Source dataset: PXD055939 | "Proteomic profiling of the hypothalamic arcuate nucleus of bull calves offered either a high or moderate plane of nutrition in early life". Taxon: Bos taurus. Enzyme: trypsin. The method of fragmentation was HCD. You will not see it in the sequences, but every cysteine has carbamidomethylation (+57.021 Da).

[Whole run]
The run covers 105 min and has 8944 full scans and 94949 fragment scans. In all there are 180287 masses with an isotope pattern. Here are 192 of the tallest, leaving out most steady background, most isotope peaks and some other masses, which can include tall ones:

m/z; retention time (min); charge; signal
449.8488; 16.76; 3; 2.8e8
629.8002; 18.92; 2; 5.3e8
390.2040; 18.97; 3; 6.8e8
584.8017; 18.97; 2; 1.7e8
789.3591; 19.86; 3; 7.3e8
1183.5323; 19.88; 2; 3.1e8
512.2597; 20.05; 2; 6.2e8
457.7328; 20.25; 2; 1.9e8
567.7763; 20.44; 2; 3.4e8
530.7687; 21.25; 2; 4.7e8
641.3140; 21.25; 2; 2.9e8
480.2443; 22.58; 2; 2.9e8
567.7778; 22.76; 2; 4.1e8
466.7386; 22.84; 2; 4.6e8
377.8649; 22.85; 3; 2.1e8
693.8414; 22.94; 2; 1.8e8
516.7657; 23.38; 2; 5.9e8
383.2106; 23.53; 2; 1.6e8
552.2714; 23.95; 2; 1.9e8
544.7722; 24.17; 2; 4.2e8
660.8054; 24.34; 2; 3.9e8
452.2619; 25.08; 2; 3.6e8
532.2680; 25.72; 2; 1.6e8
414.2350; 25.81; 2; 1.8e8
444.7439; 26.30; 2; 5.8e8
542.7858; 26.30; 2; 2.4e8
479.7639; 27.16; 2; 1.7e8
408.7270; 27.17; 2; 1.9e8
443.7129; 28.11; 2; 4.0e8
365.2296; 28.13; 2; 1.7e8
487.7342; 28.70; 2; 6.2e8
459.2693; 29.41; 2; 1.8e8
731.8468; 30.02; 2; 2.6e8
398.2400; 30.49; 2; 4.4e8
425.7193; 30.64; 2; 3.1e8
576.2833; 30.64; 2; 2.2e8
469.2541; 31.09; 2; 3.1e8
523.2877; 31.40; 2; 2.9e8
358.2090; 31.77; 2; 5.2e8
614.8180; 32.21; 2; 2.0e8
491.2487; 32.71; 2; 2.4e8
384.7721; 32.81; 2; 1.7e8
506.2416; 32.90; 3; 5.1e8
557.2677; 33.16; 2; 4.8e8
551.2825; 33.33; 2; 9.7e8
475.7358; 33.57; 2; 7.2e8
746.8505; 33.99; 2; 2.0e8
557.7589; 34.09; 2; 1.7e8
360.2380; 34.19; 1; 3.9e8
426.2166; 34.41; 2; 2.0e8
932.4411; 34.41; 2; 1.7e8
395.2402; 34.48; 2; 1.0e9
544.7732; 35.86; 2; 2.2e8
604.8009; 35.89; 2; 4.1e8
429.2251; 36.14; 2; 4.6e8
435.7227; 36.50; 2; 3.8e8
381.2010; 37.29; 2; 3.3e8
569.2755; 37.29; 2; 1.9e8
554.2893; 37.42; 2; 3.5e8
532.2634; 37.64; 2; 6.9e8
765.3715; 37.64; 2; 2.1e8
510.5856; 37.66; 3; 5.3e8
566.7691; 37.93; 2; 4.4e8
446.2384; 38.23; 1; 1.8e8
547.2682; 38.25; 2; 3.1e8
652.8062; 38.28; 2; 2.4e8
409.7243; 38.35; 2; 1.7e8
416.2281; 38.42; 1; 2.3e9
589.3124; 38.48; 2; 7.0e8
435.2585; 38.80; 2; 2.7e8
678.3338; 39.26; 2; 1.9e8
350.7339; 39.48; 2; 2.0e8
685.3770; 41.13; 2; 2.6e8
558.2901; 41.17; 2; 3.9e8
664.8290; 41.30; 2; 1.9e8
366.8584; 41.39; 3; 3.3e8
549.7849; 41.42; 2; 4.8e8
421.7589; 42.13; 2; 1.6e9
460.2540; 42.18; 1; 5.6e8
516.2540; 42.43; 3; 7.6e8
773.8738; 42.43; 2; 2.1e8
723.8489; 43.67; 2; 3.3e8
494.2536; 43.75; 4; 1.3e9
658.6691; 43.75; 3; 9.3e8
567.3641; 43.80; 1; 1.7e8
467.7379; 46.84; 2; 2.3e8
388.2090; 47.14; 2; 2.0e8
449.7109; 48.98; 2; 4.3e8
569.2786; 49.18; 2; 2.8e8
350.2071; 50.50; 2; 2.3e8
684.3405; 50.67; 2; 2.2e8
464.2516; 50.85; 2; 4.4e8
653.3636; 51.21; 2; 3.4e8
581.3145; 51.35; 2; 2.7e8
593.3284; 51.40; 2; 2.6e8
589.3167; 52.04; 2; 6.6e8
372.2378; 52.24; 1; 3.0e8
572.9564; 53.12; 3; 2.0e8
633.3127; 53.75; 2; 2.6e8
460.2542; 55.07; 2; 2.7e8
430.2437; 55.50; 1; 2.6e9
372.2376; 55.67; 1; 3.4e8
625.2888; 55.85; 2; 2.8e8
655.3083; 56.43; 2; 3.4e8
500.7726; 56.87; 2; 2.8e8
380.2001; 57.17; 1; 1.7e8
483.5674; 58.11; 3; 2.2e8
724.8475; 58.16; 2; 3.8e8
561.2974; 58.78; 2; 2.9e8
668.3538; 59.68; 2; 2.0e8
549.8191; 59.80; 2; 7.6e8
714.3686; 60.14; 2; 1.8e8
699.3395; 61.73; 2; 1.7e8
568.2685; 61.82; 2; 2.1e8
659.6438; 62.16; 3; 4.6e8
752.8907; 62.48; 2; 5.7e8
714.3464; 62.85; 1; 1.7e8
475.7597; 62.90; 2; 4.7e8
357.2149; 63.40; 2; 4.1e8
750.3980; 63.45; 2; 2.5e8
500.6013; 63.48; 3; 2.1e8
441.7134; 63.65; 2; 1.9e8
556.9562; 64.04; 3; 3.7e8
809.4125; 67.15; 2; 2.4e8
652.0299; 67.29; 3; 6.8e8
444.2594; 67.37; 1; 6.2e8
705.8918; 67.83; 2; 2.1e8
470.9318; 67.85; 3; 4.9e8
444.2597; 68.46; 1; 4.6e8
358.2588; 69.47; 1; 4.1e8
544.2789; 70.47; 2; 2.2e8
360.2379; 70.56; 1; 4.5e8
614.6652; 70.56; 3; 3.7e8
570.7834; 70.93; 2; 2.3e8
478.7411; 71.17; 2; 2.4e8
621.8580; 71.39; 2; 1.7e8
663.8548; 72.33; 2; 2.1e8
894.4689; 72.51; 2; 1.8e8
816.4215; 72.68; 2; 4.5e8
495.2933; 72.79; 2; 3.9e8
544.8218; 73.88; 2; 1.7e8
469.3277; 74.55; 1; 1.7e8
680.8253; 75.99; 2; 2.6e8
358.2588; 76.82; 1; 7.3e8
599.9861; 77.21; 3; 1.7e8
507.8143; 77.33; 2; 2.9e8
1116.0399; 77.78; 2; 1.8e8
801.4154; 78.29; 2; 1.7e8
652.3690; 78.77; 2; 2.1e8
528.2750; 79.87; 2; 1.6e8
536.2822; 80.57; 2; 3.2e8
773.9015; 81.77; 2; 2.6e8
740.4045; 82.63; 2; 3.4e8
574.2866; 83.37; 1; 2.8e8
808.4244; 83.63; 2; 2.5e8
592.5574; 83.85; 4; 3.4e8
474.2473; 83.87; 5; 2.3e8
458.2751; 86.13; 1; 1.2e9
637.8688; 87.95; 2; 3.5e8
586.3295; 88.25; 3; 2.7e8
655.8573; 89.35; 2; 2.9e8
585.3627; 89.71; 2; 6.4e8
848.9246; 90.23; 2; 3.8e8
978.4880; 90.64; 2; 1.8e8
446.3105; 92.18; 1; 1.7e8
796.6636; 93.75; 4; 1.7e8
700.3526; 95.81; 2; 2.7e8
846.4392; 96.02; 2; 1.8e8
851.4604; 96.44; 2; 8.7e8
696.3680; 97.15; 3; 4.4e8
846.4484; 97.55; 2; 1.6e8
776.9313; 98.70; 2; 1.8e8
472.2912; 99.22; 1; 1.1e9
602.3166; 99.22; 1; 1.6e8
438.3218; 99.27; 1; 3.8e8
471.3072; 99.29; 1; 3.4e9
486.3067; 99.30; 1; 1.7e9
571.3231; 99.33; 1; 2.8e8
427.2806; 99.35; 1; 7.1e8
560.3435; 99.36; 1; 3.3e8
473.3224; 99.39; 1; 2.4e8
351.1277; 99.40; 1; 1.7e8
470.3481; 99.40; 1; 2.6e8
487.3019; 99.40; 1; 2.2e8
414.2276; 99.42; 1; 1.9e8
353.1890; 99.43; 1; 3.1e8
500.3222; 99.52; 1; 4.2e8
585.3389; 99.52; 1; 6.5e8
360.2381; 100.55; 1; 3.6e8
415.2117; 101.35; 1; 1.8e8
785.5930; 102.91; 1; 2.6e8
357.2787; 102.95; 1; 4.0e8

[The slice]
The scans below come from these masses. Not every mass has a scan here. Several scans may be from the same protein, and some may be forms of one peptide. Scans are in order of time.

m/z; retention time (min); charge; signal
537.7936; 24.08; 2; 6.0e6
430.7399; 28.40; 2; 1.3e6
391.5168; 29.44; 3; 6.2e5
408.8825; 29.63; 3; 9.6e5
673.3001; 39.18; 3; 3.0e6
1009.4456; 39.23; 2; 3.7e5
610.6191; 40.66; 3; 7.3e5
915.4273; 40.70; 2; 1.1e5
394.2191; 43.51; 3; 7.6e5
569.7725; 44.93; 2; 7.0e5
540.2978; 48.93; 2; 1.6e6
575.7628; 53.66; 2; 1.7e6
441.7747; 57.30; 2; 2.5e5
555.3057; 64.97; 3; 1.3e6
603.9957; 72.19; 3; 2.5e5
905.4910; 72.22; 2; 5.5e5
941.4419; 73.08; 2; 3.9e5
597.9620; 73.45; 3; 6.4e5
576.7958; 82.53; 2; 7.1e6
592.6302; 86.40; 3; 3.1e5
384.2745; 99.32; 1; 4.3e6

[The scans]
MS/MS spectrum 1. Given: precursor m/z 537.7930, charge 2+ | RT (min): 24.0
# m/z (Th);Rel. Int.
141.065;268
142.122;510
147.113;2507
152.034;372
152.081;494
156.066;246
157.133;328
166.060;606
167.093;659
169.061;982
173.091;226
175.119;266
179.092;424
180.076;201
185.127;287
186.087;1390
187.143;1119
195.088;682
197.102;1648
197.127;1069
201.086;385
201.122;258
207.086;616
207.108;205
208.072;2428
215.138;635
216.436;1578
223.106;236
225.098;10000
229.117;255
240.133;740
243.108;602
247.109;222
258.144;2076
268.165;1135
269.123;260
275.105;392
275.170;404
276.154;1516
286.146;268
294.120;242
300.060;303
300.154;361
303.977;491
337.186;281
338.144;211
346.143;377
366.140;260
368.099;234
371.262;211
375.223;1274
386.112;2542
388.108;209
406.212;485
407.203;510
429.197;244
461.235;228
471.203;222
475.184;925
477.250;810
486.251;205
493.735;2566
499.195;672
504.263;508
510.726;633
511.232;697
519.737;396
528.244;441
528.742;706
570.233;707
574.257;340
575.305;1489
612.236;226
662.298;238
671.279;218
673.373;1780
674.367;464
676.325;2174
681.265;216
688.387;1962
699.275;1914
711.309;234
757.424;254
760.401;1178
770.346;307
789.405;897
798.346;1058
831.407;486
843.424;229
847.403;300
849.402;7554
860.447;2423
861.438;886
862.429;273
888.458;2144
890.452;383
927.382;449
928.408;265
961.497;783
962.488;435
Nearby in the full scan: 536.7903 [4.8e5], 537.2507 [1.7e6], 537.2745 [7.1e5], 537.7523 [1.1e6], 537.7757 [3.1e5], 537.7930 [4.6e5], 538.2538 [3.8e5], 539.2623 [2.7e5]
Likeliest peptide: ITAISQNEAK - very likely
Protein: Family with sequence similarity 169 member A (FAM169A, A0A3Q1LX85)
Fragment annotation:
147.113	y1
187.143	a2
197.127	b2-H2O
201.122	y2-NH3
215.138	b2
268.165	b3-H2O
286.146	y5-H2O²⁺
461.235	y4
676.325	y6
789.405	y7
843.424	y8-NH3
860.447	y8
961.497	y9
Likely co-fragmented peptide: GQGASPVAMQK/2 at m/z 537.27, with b2 186.087, b3 243.108, y2 275.170, y3 406.212, y4 477.250, y6 673.373, y7 760.401, y9 888.458

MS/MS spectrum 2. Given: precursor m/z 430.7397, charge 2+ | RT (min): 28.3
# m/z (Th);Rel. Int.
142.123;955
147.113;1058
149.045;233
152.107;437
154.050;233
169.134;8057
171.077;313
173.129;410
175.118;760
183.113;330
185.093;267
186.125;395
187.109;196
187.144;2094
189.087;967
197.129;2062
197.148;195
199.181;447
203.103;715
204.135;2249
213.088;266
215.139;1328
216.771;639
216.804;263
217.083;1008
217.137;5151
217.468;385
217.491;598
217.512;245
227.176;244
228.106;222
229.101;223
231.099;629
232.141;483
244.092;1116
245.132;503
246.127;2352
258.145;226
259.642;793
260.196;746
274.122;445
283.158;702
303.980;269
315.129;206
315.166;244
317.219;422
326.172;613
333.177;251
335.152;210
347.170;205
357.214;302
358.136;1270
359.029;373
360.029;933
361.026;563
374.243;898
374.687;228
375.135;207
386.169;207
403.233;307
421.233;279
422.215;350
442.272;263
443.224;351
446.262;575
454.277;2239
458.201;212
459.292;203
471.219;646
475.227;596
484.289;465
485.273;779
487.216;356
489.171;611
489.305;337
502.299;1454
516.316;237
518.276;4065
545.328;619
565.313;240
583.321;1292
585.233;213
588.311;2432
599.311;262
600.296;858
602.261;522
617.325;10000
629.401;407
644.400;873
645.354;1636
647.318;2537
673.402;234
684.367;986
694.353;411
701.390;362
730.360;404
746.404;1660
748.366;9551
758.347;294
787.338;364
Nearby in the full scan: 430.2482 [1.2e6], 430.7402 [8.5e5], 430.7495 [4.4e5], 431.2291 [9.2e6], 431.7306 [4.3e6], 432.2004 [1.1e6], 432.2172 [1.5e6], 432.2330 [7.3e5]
Likeliest peptide: SEVVLEGK - very likely
Protein: Ral GTPase activating protein non-catalytic subunit beta (RALGAPB, A0A3Q1MVU0)
Fragment annotation:
147.113	y1
186.125	y2-H2O
187.109	y2-NH3
189.087	a2
204.135	y2
217.083	b2
315.166	y3-H2O
333.177	y3
446.262	y4
545.328	y5
644.400	y6

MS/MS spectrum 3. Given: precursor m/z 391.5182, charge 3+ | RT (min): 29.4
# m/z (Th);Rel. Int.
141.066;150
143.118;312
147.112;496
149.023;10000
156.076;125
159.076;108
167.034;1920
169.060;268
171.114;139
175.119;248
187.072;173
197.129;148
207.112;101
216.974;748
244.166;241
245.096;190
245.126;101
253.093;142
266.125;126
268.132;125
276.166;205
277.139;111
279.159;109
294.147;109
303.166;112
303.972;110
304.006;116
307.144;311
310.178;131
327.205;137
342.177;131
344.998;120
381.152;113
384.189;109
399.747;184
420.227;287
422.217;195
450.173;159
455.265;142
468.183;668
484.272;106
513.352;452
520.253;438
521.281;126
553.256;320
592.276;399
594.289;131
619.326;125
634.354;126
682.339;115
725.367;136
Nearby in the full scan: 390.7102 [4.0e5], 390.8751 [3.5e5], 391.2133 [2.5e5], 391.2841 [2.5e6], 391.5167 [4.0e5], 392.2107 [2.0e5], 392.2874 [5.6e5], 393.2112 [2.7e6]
Likeliest peptide: DHTGGIGDICK - very likely
Protein: Endoribonuclease LACTB2 (LACTB2, Q1LZ83)
Fragment annotation:
147.112	y1
253.093	b2
268.132	y4²⁺
307.144	y2
420.227	y3
450.173	b5-H2O
468.183	b5
520.253	y10-H2O²⁺
592.276	y5

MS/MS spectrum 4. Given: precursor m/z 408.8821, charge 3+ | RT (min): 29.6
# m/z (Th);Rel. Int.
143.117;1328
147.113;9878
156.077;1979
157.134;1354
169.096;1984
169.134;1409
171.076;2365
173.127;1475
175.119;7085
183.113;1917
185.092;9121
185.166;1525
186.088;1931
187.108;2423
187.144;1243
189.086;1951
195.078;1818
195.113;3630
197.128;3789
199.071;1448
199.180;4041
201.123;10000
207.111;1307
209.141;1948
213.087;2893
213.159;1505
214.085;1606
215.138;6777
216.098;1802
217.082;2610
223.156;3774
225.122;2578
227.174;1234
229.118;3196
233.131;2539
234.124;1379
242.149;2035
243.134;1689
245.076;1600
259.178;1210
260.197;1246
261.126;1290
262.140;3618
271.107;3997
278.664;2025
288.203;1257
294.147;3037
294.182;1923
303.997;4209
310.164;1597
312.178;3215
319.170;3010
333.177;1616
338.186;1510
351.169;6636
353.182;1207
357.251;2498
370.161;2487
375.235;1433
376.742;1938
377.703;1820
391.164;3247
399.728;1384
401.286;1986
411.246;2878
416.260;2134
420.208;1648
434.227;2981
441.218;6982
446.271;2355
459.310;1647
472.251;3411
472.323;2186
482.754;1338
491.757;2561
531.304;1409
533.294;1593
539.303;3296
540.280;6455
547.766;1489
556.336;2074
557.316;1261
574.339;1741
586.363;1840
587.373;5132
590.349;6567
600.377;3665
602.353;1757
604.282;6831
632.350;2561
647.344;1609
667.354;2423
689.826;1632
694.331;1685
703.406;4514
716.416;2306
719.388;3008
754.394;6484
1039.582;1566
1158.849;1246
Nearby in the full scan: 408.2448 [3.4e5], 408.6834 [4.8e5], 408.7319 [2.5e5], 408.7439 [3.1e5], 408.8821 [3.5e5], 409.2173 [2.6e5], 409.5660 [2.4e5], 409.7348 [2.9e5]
Likeliest peptide: IEDLSQQVHR - near certain
Protein: NAC alpha domain containing (NACAD, A0ABI0NMW2)
Fragment annotation:
175.119	y1
215.138	a2
225.122	b2-H2O
243.134	b2
312.178	y2
377.703	y6²⁺
411.246	y3
482.754	y8-H2O²⁺
491.757	y8²⁺
539.303	y4
547.766	y9-NH3²⁺
754.394	y6

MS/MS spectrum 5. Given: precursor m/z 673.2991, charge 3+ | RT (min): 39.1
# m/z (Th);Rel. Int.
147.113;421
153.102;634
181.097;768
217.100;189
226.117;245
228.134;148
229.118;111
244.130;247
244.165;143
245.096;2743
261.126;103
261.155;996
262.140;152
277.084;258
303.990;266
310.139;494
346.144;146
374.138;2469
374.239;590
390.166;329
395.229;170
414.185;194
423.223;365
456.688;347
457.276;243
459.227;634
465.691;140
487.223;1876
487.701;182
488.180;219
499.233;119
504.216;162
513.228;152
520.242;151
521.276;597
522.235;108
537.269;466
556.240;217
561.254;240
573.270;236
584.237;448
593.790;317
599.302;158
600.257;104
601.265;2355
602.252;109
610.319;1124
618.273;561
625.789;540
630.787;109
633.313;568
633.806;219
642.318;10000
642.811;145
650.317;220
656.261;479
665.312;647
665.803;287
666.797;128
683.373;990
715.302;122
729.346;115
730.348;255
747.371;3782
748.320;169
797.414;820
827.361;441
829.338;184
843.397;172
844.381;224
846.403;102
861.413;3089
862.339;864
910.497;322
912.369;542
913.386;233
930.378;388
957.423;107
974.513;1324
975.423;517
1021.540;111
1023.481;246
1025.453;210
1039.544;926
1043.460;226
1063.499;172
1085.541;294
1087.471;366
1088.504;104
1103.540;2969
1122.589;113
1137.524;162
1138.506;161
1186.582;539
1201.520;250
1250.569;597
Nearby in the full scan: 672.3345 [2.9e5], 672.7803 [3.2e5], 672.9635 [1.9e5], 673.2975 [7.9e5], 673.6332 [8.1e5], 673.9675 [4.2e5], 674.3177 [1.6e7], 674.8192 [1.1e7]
Likeliest peptide: TSHATDSETLLDEGPSDDK - very likely
Protein: Family with sequence similarity 169 member A (FAM169A, A0A3Q1LX85)
Fragment annotation:
147.113	y1
244.130	y2-H2O
262.140	y2
456.688	b9-H2O²⁺
465.691	b9²⁺
513.228	b10-H2O²⁺
522.235	b10²⁺
561.254	y5
600.257	y6-H2O
618.273	y6
829.338	b8
862.339	y8
912.369	b9-H2O
930.378	b9
957.423	y9-H2O
975.423	y9
1025.453	b10-H2O
1043.460	b10
1088.504	y10

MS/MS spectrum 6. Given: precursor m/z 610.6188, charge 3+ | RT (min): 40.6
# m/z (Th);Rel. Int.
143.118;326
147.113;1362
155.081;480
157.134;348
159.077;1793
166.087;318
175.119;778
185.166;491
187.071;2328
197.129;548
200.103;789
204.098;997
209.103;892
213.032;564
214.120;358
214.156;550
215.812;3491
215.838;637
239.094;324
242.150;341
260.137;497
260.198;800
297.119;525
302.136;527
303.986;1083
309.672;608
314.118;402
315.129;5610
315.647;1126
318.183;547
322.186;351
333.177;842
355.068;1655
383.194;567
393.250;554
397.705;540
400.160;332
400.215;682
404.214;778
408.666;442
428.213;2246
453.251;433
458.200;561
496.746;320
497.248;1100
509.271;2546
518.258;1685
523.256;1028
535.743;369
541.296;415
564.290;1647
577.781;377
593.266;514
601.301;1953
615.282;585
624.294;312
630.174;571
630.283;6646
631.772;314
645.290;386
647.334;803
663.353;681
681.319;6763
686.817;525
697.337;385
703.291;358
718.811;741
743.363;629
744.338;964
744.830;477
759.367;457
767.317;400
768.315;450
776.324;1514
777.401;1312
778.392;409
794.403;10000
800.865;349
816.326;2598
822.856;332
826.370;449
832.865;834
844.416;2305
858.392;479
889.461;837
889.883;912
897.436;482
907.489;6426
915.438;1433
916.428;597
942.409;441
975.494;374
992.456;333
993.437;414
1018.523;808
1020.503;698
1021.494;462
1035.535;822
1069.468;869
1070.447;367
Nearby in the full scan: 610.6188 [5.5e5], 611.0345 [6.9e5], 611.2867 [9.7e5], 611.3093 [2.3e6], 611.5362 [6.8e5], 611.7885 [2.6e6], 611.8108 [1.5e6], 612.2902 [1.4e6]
Likeliest peptide: AHFGSSDNVATIPNEDR - very likely
Protein: Family with sequence similarity 169 member A (FAM169A, A0A3Q1LX85)
Fragment annotation:
175.119	y1
209.103	b2
315.647	y5²⁺
400.160	b8-NH3²⁺
408.666	b8²⁺
458.200	b9²⁺
630.283	y5
697.337	b14-H2O²⁺
743.363	y6
816.326	b8
844.416	y7
897.436	y8-H2O
1069.468	b11-H2O
1070.447	b11-NH3

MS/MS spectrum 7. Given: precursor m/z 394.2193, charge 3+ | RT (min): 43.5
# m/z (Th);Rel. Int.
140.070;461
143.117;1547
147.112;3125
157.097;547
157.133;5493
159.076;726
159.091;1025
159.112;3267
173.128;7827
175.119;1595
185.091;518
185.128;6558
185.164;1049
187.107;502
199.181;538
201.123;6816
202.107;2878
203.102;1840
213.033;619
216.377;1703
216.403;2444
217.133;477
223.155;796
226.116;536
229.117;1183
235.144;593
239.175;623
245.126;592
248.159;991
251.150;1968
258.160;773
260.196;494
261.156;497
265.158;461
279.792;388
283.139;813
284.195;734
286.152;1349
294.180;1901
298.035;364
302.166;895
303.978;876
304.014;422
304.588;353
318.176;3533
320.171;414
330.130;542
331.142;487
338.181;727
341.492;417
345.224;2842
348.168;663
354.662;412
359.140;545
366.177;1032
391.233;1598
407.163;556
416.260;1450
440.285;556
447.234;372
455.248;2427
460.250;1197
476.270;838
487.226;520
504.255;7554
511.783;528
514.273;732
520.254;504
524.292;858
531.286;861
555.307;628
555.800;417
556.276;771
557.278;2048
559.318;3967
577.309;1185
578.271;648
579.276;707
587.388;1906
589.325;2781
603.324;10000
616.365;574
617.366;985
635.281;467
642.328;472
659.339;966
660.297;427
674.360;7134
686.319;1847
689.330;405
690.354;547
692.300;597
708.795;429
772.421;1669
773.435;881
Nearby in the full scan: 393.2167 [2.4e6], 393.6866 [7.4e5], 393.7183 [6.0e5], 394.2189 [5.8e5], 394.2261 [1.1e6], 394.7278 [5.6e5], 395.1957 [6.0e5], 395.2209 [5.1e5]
Likeliest peptide: ASLHLQDAGLR - very likely
Protein: NAC alpha domain containing (NACAD, A0ABI0NMW2)
Fragment annotation:
159.076	b2
175.119	y1
345.224	y3
416.260	y4
447.234	b9²⁺
455.248	y8²⁺
511.783	y9²⁺
531.286	y5
555.307	y10²⁺
642.328	y6-NH3
659.339	y6
772.421	y7
Likely co-fragmented peptide: LAVWGNK/2 at m/z 394.23, with y1 147.112, b2 185.128, y2 261.156, b3 284.195, y3 318.176, y4 504.255, y5 603.324, y6 674.360

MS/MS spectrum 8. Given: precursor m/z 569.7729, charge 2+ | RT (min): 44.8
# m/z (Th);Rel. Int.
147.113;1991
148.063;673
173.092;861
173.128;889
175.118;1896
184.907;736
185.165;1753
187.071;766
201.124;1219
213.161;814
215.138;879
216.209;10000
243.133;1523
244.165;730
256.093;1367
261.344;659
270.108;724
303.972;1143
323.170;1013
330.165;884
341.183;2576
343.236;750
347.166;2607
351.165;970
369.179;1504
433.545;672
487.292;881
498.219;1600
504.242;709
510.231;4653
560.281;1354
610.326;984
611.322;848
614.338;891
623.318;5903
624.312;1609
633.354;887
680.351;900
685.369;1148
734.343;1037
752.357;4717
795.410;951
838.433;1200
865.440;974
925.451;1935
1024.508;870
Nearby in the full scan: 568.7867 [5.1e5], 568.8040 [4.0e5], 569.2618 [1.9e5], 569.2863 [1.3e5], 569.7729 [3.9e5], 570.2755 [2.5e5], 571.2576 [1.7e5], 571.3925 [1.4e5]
Likeliest peptide: EGSLELYGDR - near certain
Protein: Protein OSCP1 (OSCP1, Q29S00)
Fragment annotation:
175.118	y1
187.071	b2
256.093	b3-H2O
330.165	internal-SLE
347.166	y3
369.179	b4-H2O
498.219	b5-H2O
510.231	y4
623.318	y5
734.343	y6-H2O
752.357	y6
865.440	y7

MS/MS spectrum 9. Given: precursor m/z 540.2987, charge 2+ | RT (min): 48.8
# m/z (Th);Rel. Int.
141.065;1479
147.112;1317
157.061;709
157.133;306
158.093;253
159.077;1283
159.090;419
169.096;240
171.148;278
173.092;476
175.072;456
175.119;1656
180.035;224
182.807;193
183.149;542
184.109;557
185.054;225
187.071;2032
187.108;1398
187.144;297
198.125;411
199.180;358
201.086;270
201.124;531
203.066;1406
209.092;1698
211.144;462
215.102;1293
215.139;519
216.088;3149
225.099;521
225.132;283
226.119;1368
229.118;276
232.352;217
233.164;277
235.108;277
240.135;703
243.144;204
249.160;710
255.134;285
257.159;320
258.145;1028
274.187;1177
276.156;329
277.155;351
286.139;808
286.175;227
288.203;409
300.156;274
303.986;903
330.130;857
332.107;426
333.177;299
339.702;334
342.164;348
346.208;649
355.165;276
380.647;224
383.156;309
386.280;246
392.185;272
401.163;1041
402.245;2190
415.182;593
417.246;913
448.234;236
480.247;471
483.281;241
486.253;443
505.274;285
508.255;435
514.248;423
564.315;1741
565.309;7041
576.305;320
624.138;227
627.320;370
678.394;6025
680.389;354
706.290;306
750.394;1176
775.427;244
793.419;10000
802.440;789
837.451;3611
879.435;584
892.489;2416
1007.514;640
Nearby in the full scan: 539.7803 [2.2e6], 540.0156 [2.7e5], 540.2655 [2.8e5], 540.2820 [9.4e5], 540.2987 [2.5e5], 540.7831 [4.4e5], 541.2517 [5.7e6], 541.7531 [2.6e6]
Likeliest peptide: unknown
Part of the spectrum fits: SDEWFAAQK/2 at m/z 541.25, with y1 147.112, b2 203.066, b3 332.107, y3 346.208, y4 417.246, y5 564.315, y6 750.394, y7 879.435

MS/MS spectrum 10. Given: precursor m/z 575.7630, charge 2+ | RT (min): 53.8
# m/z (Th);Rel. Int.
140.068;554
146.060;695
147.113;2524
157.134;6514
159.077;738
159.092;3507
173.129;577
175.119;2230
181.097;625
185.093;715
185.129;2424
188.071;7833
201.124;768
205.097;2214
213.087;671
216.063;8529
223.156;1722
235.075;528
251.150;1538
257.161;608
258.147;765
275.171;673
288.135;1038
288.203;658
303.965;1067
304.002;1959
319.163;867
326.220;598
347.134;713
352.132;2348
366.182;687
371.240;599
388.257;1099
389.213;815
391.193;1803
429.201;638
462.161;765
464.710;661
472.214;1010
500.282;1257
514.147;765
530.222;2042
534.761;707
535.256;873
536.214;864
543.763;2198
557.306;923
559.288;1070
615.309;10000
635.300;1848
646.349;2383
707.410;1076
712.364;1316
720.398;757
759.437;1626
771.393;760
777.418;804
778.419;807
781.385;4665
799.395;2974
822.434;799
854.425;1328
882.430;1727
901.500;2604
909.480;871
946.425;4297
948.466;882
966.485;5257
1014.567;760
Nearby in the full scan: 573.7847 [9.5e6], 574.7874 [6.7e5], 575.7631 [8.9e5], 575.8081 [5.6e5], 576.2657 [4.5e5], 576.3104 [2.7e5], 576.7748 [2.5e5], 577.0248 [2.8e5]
Likeliest peptide: TRLEDPSM[Oxidation]W - near certain
Protein: Pro-neuropeptide Y (NPY, Q6RUW3)
Fragment annotation:
159.092	immonium W
205.097	y1
288.135	y2-CH4SO
352.132	y2
371.240	b3
391.193	b7-H2O²⁺
464.710	b8-H2O²⁺
500.282	b4
536.214	y4
543.763	precursor-CH4SO²⁺
615.309	b5
712.364	b6
781.385	b7-H2O
799.395	b7
882.430	b8-CH4SO
946.425	b8
Likely co-fragmented peptide: ALGSDTAFLQK/2 at m/z 575.81, with y1 147.113, b2 185.129, y2 275.171, y3 388.257, y6 707.410, y7 822.434, y9 966.485

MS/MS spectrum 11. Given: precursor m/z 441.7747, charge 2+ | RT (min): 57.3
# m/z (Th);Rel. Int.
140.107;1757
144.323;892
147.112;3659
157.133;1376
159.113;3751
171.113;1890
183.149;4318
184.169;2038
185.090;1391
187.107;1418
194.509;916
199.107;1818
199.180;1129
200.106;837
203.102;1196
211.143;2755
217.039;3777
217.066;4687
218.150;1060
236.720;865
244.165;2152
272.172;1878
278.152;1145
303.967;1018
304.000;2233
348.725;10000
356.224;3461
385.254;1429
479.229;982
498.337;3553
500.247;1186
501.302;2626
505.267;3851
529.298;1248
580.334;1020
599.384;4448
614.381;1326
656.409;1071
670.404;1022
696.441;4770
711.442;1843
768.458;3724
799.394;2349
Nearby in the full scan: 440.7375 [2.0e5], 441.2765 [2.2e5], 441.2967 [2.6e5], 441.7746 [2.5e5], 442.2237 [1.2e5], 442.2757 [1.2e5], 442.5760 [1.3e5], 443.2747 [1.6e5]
Likeliest peptide: SVPTLIPR - near certain
Protein: Regulator of chromosome condensation (RCC1, A0A3Q1LX10)
Fragment annotation:
159.113	a2
187.107	b2
272.172	y2
348.725	y6²⁺
385.254	y3
498.337	y4
599.384	y5
696.441	y6

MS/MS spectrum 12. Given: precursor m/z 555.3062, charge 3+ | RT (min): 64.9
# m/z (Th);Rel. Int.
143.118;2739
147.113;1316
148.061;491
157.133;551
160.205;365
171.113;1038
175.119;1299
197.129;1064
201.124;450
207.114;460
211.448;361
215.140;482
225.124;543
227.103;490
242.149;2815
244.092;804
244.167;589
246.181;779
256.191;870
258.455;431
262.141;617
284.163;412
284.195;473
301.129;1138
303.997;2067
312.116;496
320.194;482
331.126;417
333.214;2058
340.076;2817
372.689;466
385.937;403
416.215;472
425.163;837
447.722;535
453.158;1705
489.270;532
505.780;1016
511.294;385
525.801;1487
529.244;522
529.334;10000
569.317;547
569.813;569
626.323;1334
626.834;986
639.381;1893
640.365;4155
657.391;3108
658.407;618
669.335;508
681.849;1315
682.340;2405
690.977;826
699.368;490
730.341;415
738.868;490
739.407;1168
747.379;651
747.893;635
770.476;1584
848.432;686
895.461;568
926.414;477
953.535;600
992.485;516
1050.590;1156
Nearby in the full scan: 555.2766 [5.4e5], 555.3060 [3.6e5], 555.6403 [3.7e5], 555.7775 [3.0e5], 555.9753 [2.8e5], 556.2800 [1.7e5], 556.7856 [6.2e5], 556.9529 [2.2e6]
Likeliest peptide: GLIQDSPTILHQVDK - near certain
Protein: Protein OSCP1 (OSCP1, Q29S00)
Fragment annotation:
143.118	a2
147.113	y1
171.113	b2
262.141	y2
284.195	b3
331.126	internal-QDS
489.270	y4
525.801	y9²⁺
569.317	y10²⁺
626.323	y5
626.834	y11²⁺
681.849	y12-H2O²⁺
682.340	y12-NH3²⁺
739.407	y6
953.535	y8
1050.590	y9

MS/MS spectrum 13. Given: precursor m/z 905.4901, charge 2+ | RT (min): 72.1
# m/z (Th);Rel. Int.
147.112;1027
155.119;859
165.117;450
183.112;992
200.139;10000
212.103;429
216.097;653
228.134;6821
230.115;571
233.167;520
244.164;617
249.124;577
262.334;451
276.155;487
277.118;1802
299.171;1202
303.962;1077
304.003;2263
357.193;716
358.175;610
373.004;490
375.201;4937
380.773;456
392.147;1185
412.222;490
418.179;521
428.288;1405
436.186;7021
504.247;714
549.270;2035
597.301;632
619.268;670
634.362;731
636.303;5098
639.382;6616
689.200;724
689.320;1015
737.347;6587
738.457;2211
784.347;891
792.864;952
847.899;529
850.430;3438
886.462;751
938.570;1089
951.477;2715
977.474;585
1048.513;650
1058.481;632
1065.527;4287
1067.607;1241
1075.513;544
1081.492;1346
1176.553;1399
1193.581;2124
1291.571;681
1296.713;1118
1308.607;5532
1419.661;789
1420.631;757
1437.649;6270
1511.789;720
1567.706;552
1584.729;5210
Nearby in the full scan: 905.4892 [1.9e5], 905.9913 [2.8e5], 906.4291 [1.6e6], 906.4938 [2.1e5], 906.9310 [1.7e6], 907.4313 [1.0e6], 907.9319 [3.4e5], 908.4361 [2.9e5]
Likeliest peptide: NLASQTQESIVPNPLAK - near certain
Protein: Protein OSCP1 (OSCP1, Q29S00)
Fragment annotation:
147.112	y1
200.139	a2
228.134	b2
299.171	b3
358.175	internal-QTQ
428.288	y4
597.301	b6-H2O
639.382	y6
738.457	y7
938.570	y9
1067.607	y10
1296.713	y12
1511.789	y14
Likely co-fragmented peptide: NLFEDQNTLTSICEK/2 at m/z 906.43, with y2 276.155, b3 375.201, y3 436.186, b4 504.247, y4 549.270, b5 619.268, y5 636.303, y6 737.347, y7 850.430, y8 951.477, y9 1065.527, b10 1176.553, y10 1193.581, y11 1308.607, y12 1437.649, y13 1584.729

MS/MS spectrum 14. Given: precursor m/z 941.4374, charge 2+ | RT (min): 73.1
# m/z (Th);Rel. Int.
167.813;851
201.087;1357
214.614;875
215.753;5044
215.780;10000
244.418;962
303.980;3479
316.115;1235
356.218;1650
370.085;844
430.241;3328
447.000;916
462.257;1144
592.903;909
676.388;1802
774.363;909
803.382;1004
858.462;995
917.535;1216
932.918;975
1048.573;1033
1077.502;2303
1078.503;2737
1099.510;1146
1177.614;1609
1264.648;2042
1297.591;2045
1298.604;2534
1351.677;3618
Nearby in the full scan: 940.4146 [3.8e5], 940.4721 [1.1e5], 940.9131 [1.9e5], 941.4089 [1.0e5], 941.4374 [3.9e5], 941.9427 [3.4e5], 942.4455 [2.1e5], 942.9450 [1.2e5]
Likeliest peptide: AEDSQSSEMQLTIDSLK - near certain
Protein: Family with sequence similarity 169 member A (FAM169A, A0A3Q1LX85)
Fragment annotation:
201.087	b2
316.115	b3
462.257	y4
676.388	y6
917.535	y8
1048.573	y9
1177.614	y10
1264.648	y11
1351.677	y12

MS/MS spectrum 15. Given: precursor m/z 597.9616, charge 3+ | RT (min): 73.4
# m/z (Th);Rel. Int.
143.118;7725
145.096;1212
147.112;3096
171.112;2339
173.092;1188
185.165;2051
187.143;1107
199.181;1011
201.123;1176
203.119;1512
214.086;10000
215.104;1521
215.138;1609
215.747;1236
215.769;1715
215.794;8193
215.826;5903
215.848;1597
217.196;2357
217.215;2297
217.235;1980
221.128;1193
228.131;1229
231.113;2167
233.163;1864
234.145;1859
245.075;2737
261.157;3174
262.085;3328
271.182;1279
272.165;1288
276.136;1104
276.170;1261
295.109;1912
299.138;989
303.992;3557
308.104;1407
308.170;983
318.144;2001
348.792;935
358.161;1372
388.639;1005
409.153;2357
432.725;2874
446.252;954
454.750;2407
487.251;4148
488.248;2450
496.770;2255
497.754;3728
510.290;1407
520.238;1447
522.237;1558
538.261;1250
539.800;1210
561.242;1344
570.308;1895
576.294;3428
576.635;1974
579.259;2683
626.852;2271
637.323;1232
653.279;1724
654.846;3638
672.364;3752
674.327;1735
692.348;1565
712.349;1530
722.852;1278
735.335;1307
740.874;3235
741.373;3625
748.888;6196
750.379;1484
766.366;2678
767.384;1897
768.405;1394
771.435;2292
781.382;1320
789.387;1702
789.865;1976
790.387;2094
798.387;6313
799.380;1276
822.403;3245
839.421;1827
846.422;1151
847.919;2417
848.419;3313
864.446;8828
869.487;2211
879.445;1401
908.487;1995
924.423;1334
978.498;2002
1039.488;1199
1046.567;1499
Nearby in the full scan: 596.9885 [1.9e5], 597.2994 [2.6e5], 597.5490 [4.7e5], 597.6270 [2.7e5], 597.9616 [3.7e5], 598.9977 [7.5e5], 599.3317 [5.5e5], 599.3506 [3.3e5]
Likeliest peptide: FM[Oxidation]DELFKPQELYSK selected as M+1 - near certain
Protein: Protein OSCP1 (OSCP1, Q29S00)
Fragment annotation:
147.112	y1
231.113	b2-CH4SO
234.145	y2
295.109	b2
432.725	y7²⁺
496.770	y8²⁺
510.290	y4
570.308	y9²⁺
576.294	precursor-CH4SO³⁺
626.852	y10²⁺
735.335	b6-CH4SO
748.888	y12²⁺
750.379	y6-NH3
767.384	y6
822.403	y13²⁺
846.422	y7-H2O
864.446	y7

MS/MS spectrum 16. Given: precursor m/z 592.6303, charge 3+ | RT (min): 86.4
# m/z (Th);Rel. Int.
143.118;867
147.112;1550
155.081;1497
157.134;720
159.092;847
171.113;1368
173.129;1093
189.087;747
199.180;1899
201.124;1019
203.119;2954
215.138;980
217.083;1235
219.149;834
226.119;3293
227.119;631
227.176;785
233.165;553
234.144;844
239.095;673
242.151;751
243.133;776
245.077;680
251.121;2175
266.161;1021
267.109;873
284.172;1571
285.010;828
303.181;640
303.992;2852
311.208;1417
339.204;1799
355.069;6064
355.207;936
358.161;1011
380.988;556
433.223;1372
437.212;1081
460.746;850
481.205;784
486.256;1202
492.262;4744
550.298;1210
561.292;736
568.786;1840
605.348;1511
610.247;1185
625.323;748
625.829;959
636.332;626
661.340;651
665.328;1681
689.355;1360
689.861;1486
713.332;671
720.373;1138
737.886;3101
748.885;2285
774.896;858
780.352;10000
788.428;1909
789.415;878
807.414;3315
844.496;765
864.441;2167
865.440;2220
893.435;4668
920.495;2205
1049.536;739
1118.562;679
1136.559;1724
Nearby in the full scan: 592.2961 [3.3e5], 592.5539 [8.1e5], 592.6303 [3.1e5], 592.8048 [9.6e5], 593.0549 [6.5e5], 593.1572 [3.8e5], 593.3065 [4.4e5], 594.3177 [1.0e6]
Likeliest peptide: FMDELFKPQELYSK selected as M+1 - toss-up
Protein: Protein OSCP1 (OSCP1, Q29S00), if the peptide is right
Fragment annotation:
147.112	y1
234.144	y2
251.121	a2
561.292	y9-H2O²⁺
568.786	b9²⁺
748.885	y12²⁺
864.441	y7
865.440	y7 M+1
893.435	b7-H2O
1136.559	b9

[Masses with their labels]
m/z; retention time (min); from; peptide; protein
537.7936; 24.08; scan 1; ITAISQNEAK; FAM169A
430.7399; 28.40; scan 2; SEVVLEGK; RALGAPB
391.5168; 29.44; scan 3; DHTGGIGDICK; LACTB2
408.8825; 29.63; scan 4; IEDLSQQVHR; NACAD
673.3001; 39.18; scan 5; TSHATDSETLLDEGPSDDK; FAM169A
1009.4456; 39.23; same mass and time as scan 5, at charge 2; TSHATDSETLLDEGPSDDK; FAM169A
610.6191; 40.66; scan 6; AHFGSSDNVATIPNEDR; FAM169A
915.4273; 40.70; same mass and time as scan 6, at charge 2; AHFGSSDNVATIPNEDR; FAM169A
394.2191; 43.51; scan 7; ASLHLQDAGLR; NACAD
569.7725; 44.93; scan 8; EGSLELYGDR; OSCP1
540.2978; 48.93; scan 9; no label; -
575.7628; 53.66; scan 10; TRLEDPSM[Oxidation]W; NPY
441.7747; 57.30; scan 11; SVPTLIPR; RCC1
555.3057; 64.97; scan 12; GLIQDSPTILHQVDK; OSCP1
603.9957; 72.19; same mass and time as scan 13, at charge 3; NLASQTQESIVPNPLAK; OSCP1
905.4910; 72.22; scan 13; NLASQTQESIVPNPLAK; OSCP1
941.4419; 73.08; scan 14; AEDSQSSEMQLTIDSLK; FAM169A
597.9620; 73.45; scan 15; FM[Oxidation]DELFKPQELYSK selected as M+1; OSCP1
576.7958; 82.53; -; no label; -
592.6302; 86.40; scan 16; FMDELFKPQELYSK selected as M+1 (only a guess); OSCP1, if the peptide is right
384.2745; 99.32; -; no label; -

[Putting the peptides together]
- Scans 1, 5, 6 and 14: 4 peptides of Family with sequence similarity 169 member A (FAM169A, A0A3Q1LX85). These scans cover residues 280-289, 308-324, 504-522 and 537-553 of its 685 residues.
- Scans 4 and 7: 2 peptides of NAC alpha domain containing (NACAD, A0ABI0NMW2). These scans cover residues 1046-1056 and 2553-2562 of its 2647 residues.
- Scans 8, 12, 13 and 15: 4 peptides of Protein OSCP1 (OSCP1, Q29S00). These scans cover residues 51-64, 124-138, 233-242 and 267-283 of its 379 residues. Scan 16 may belong here too.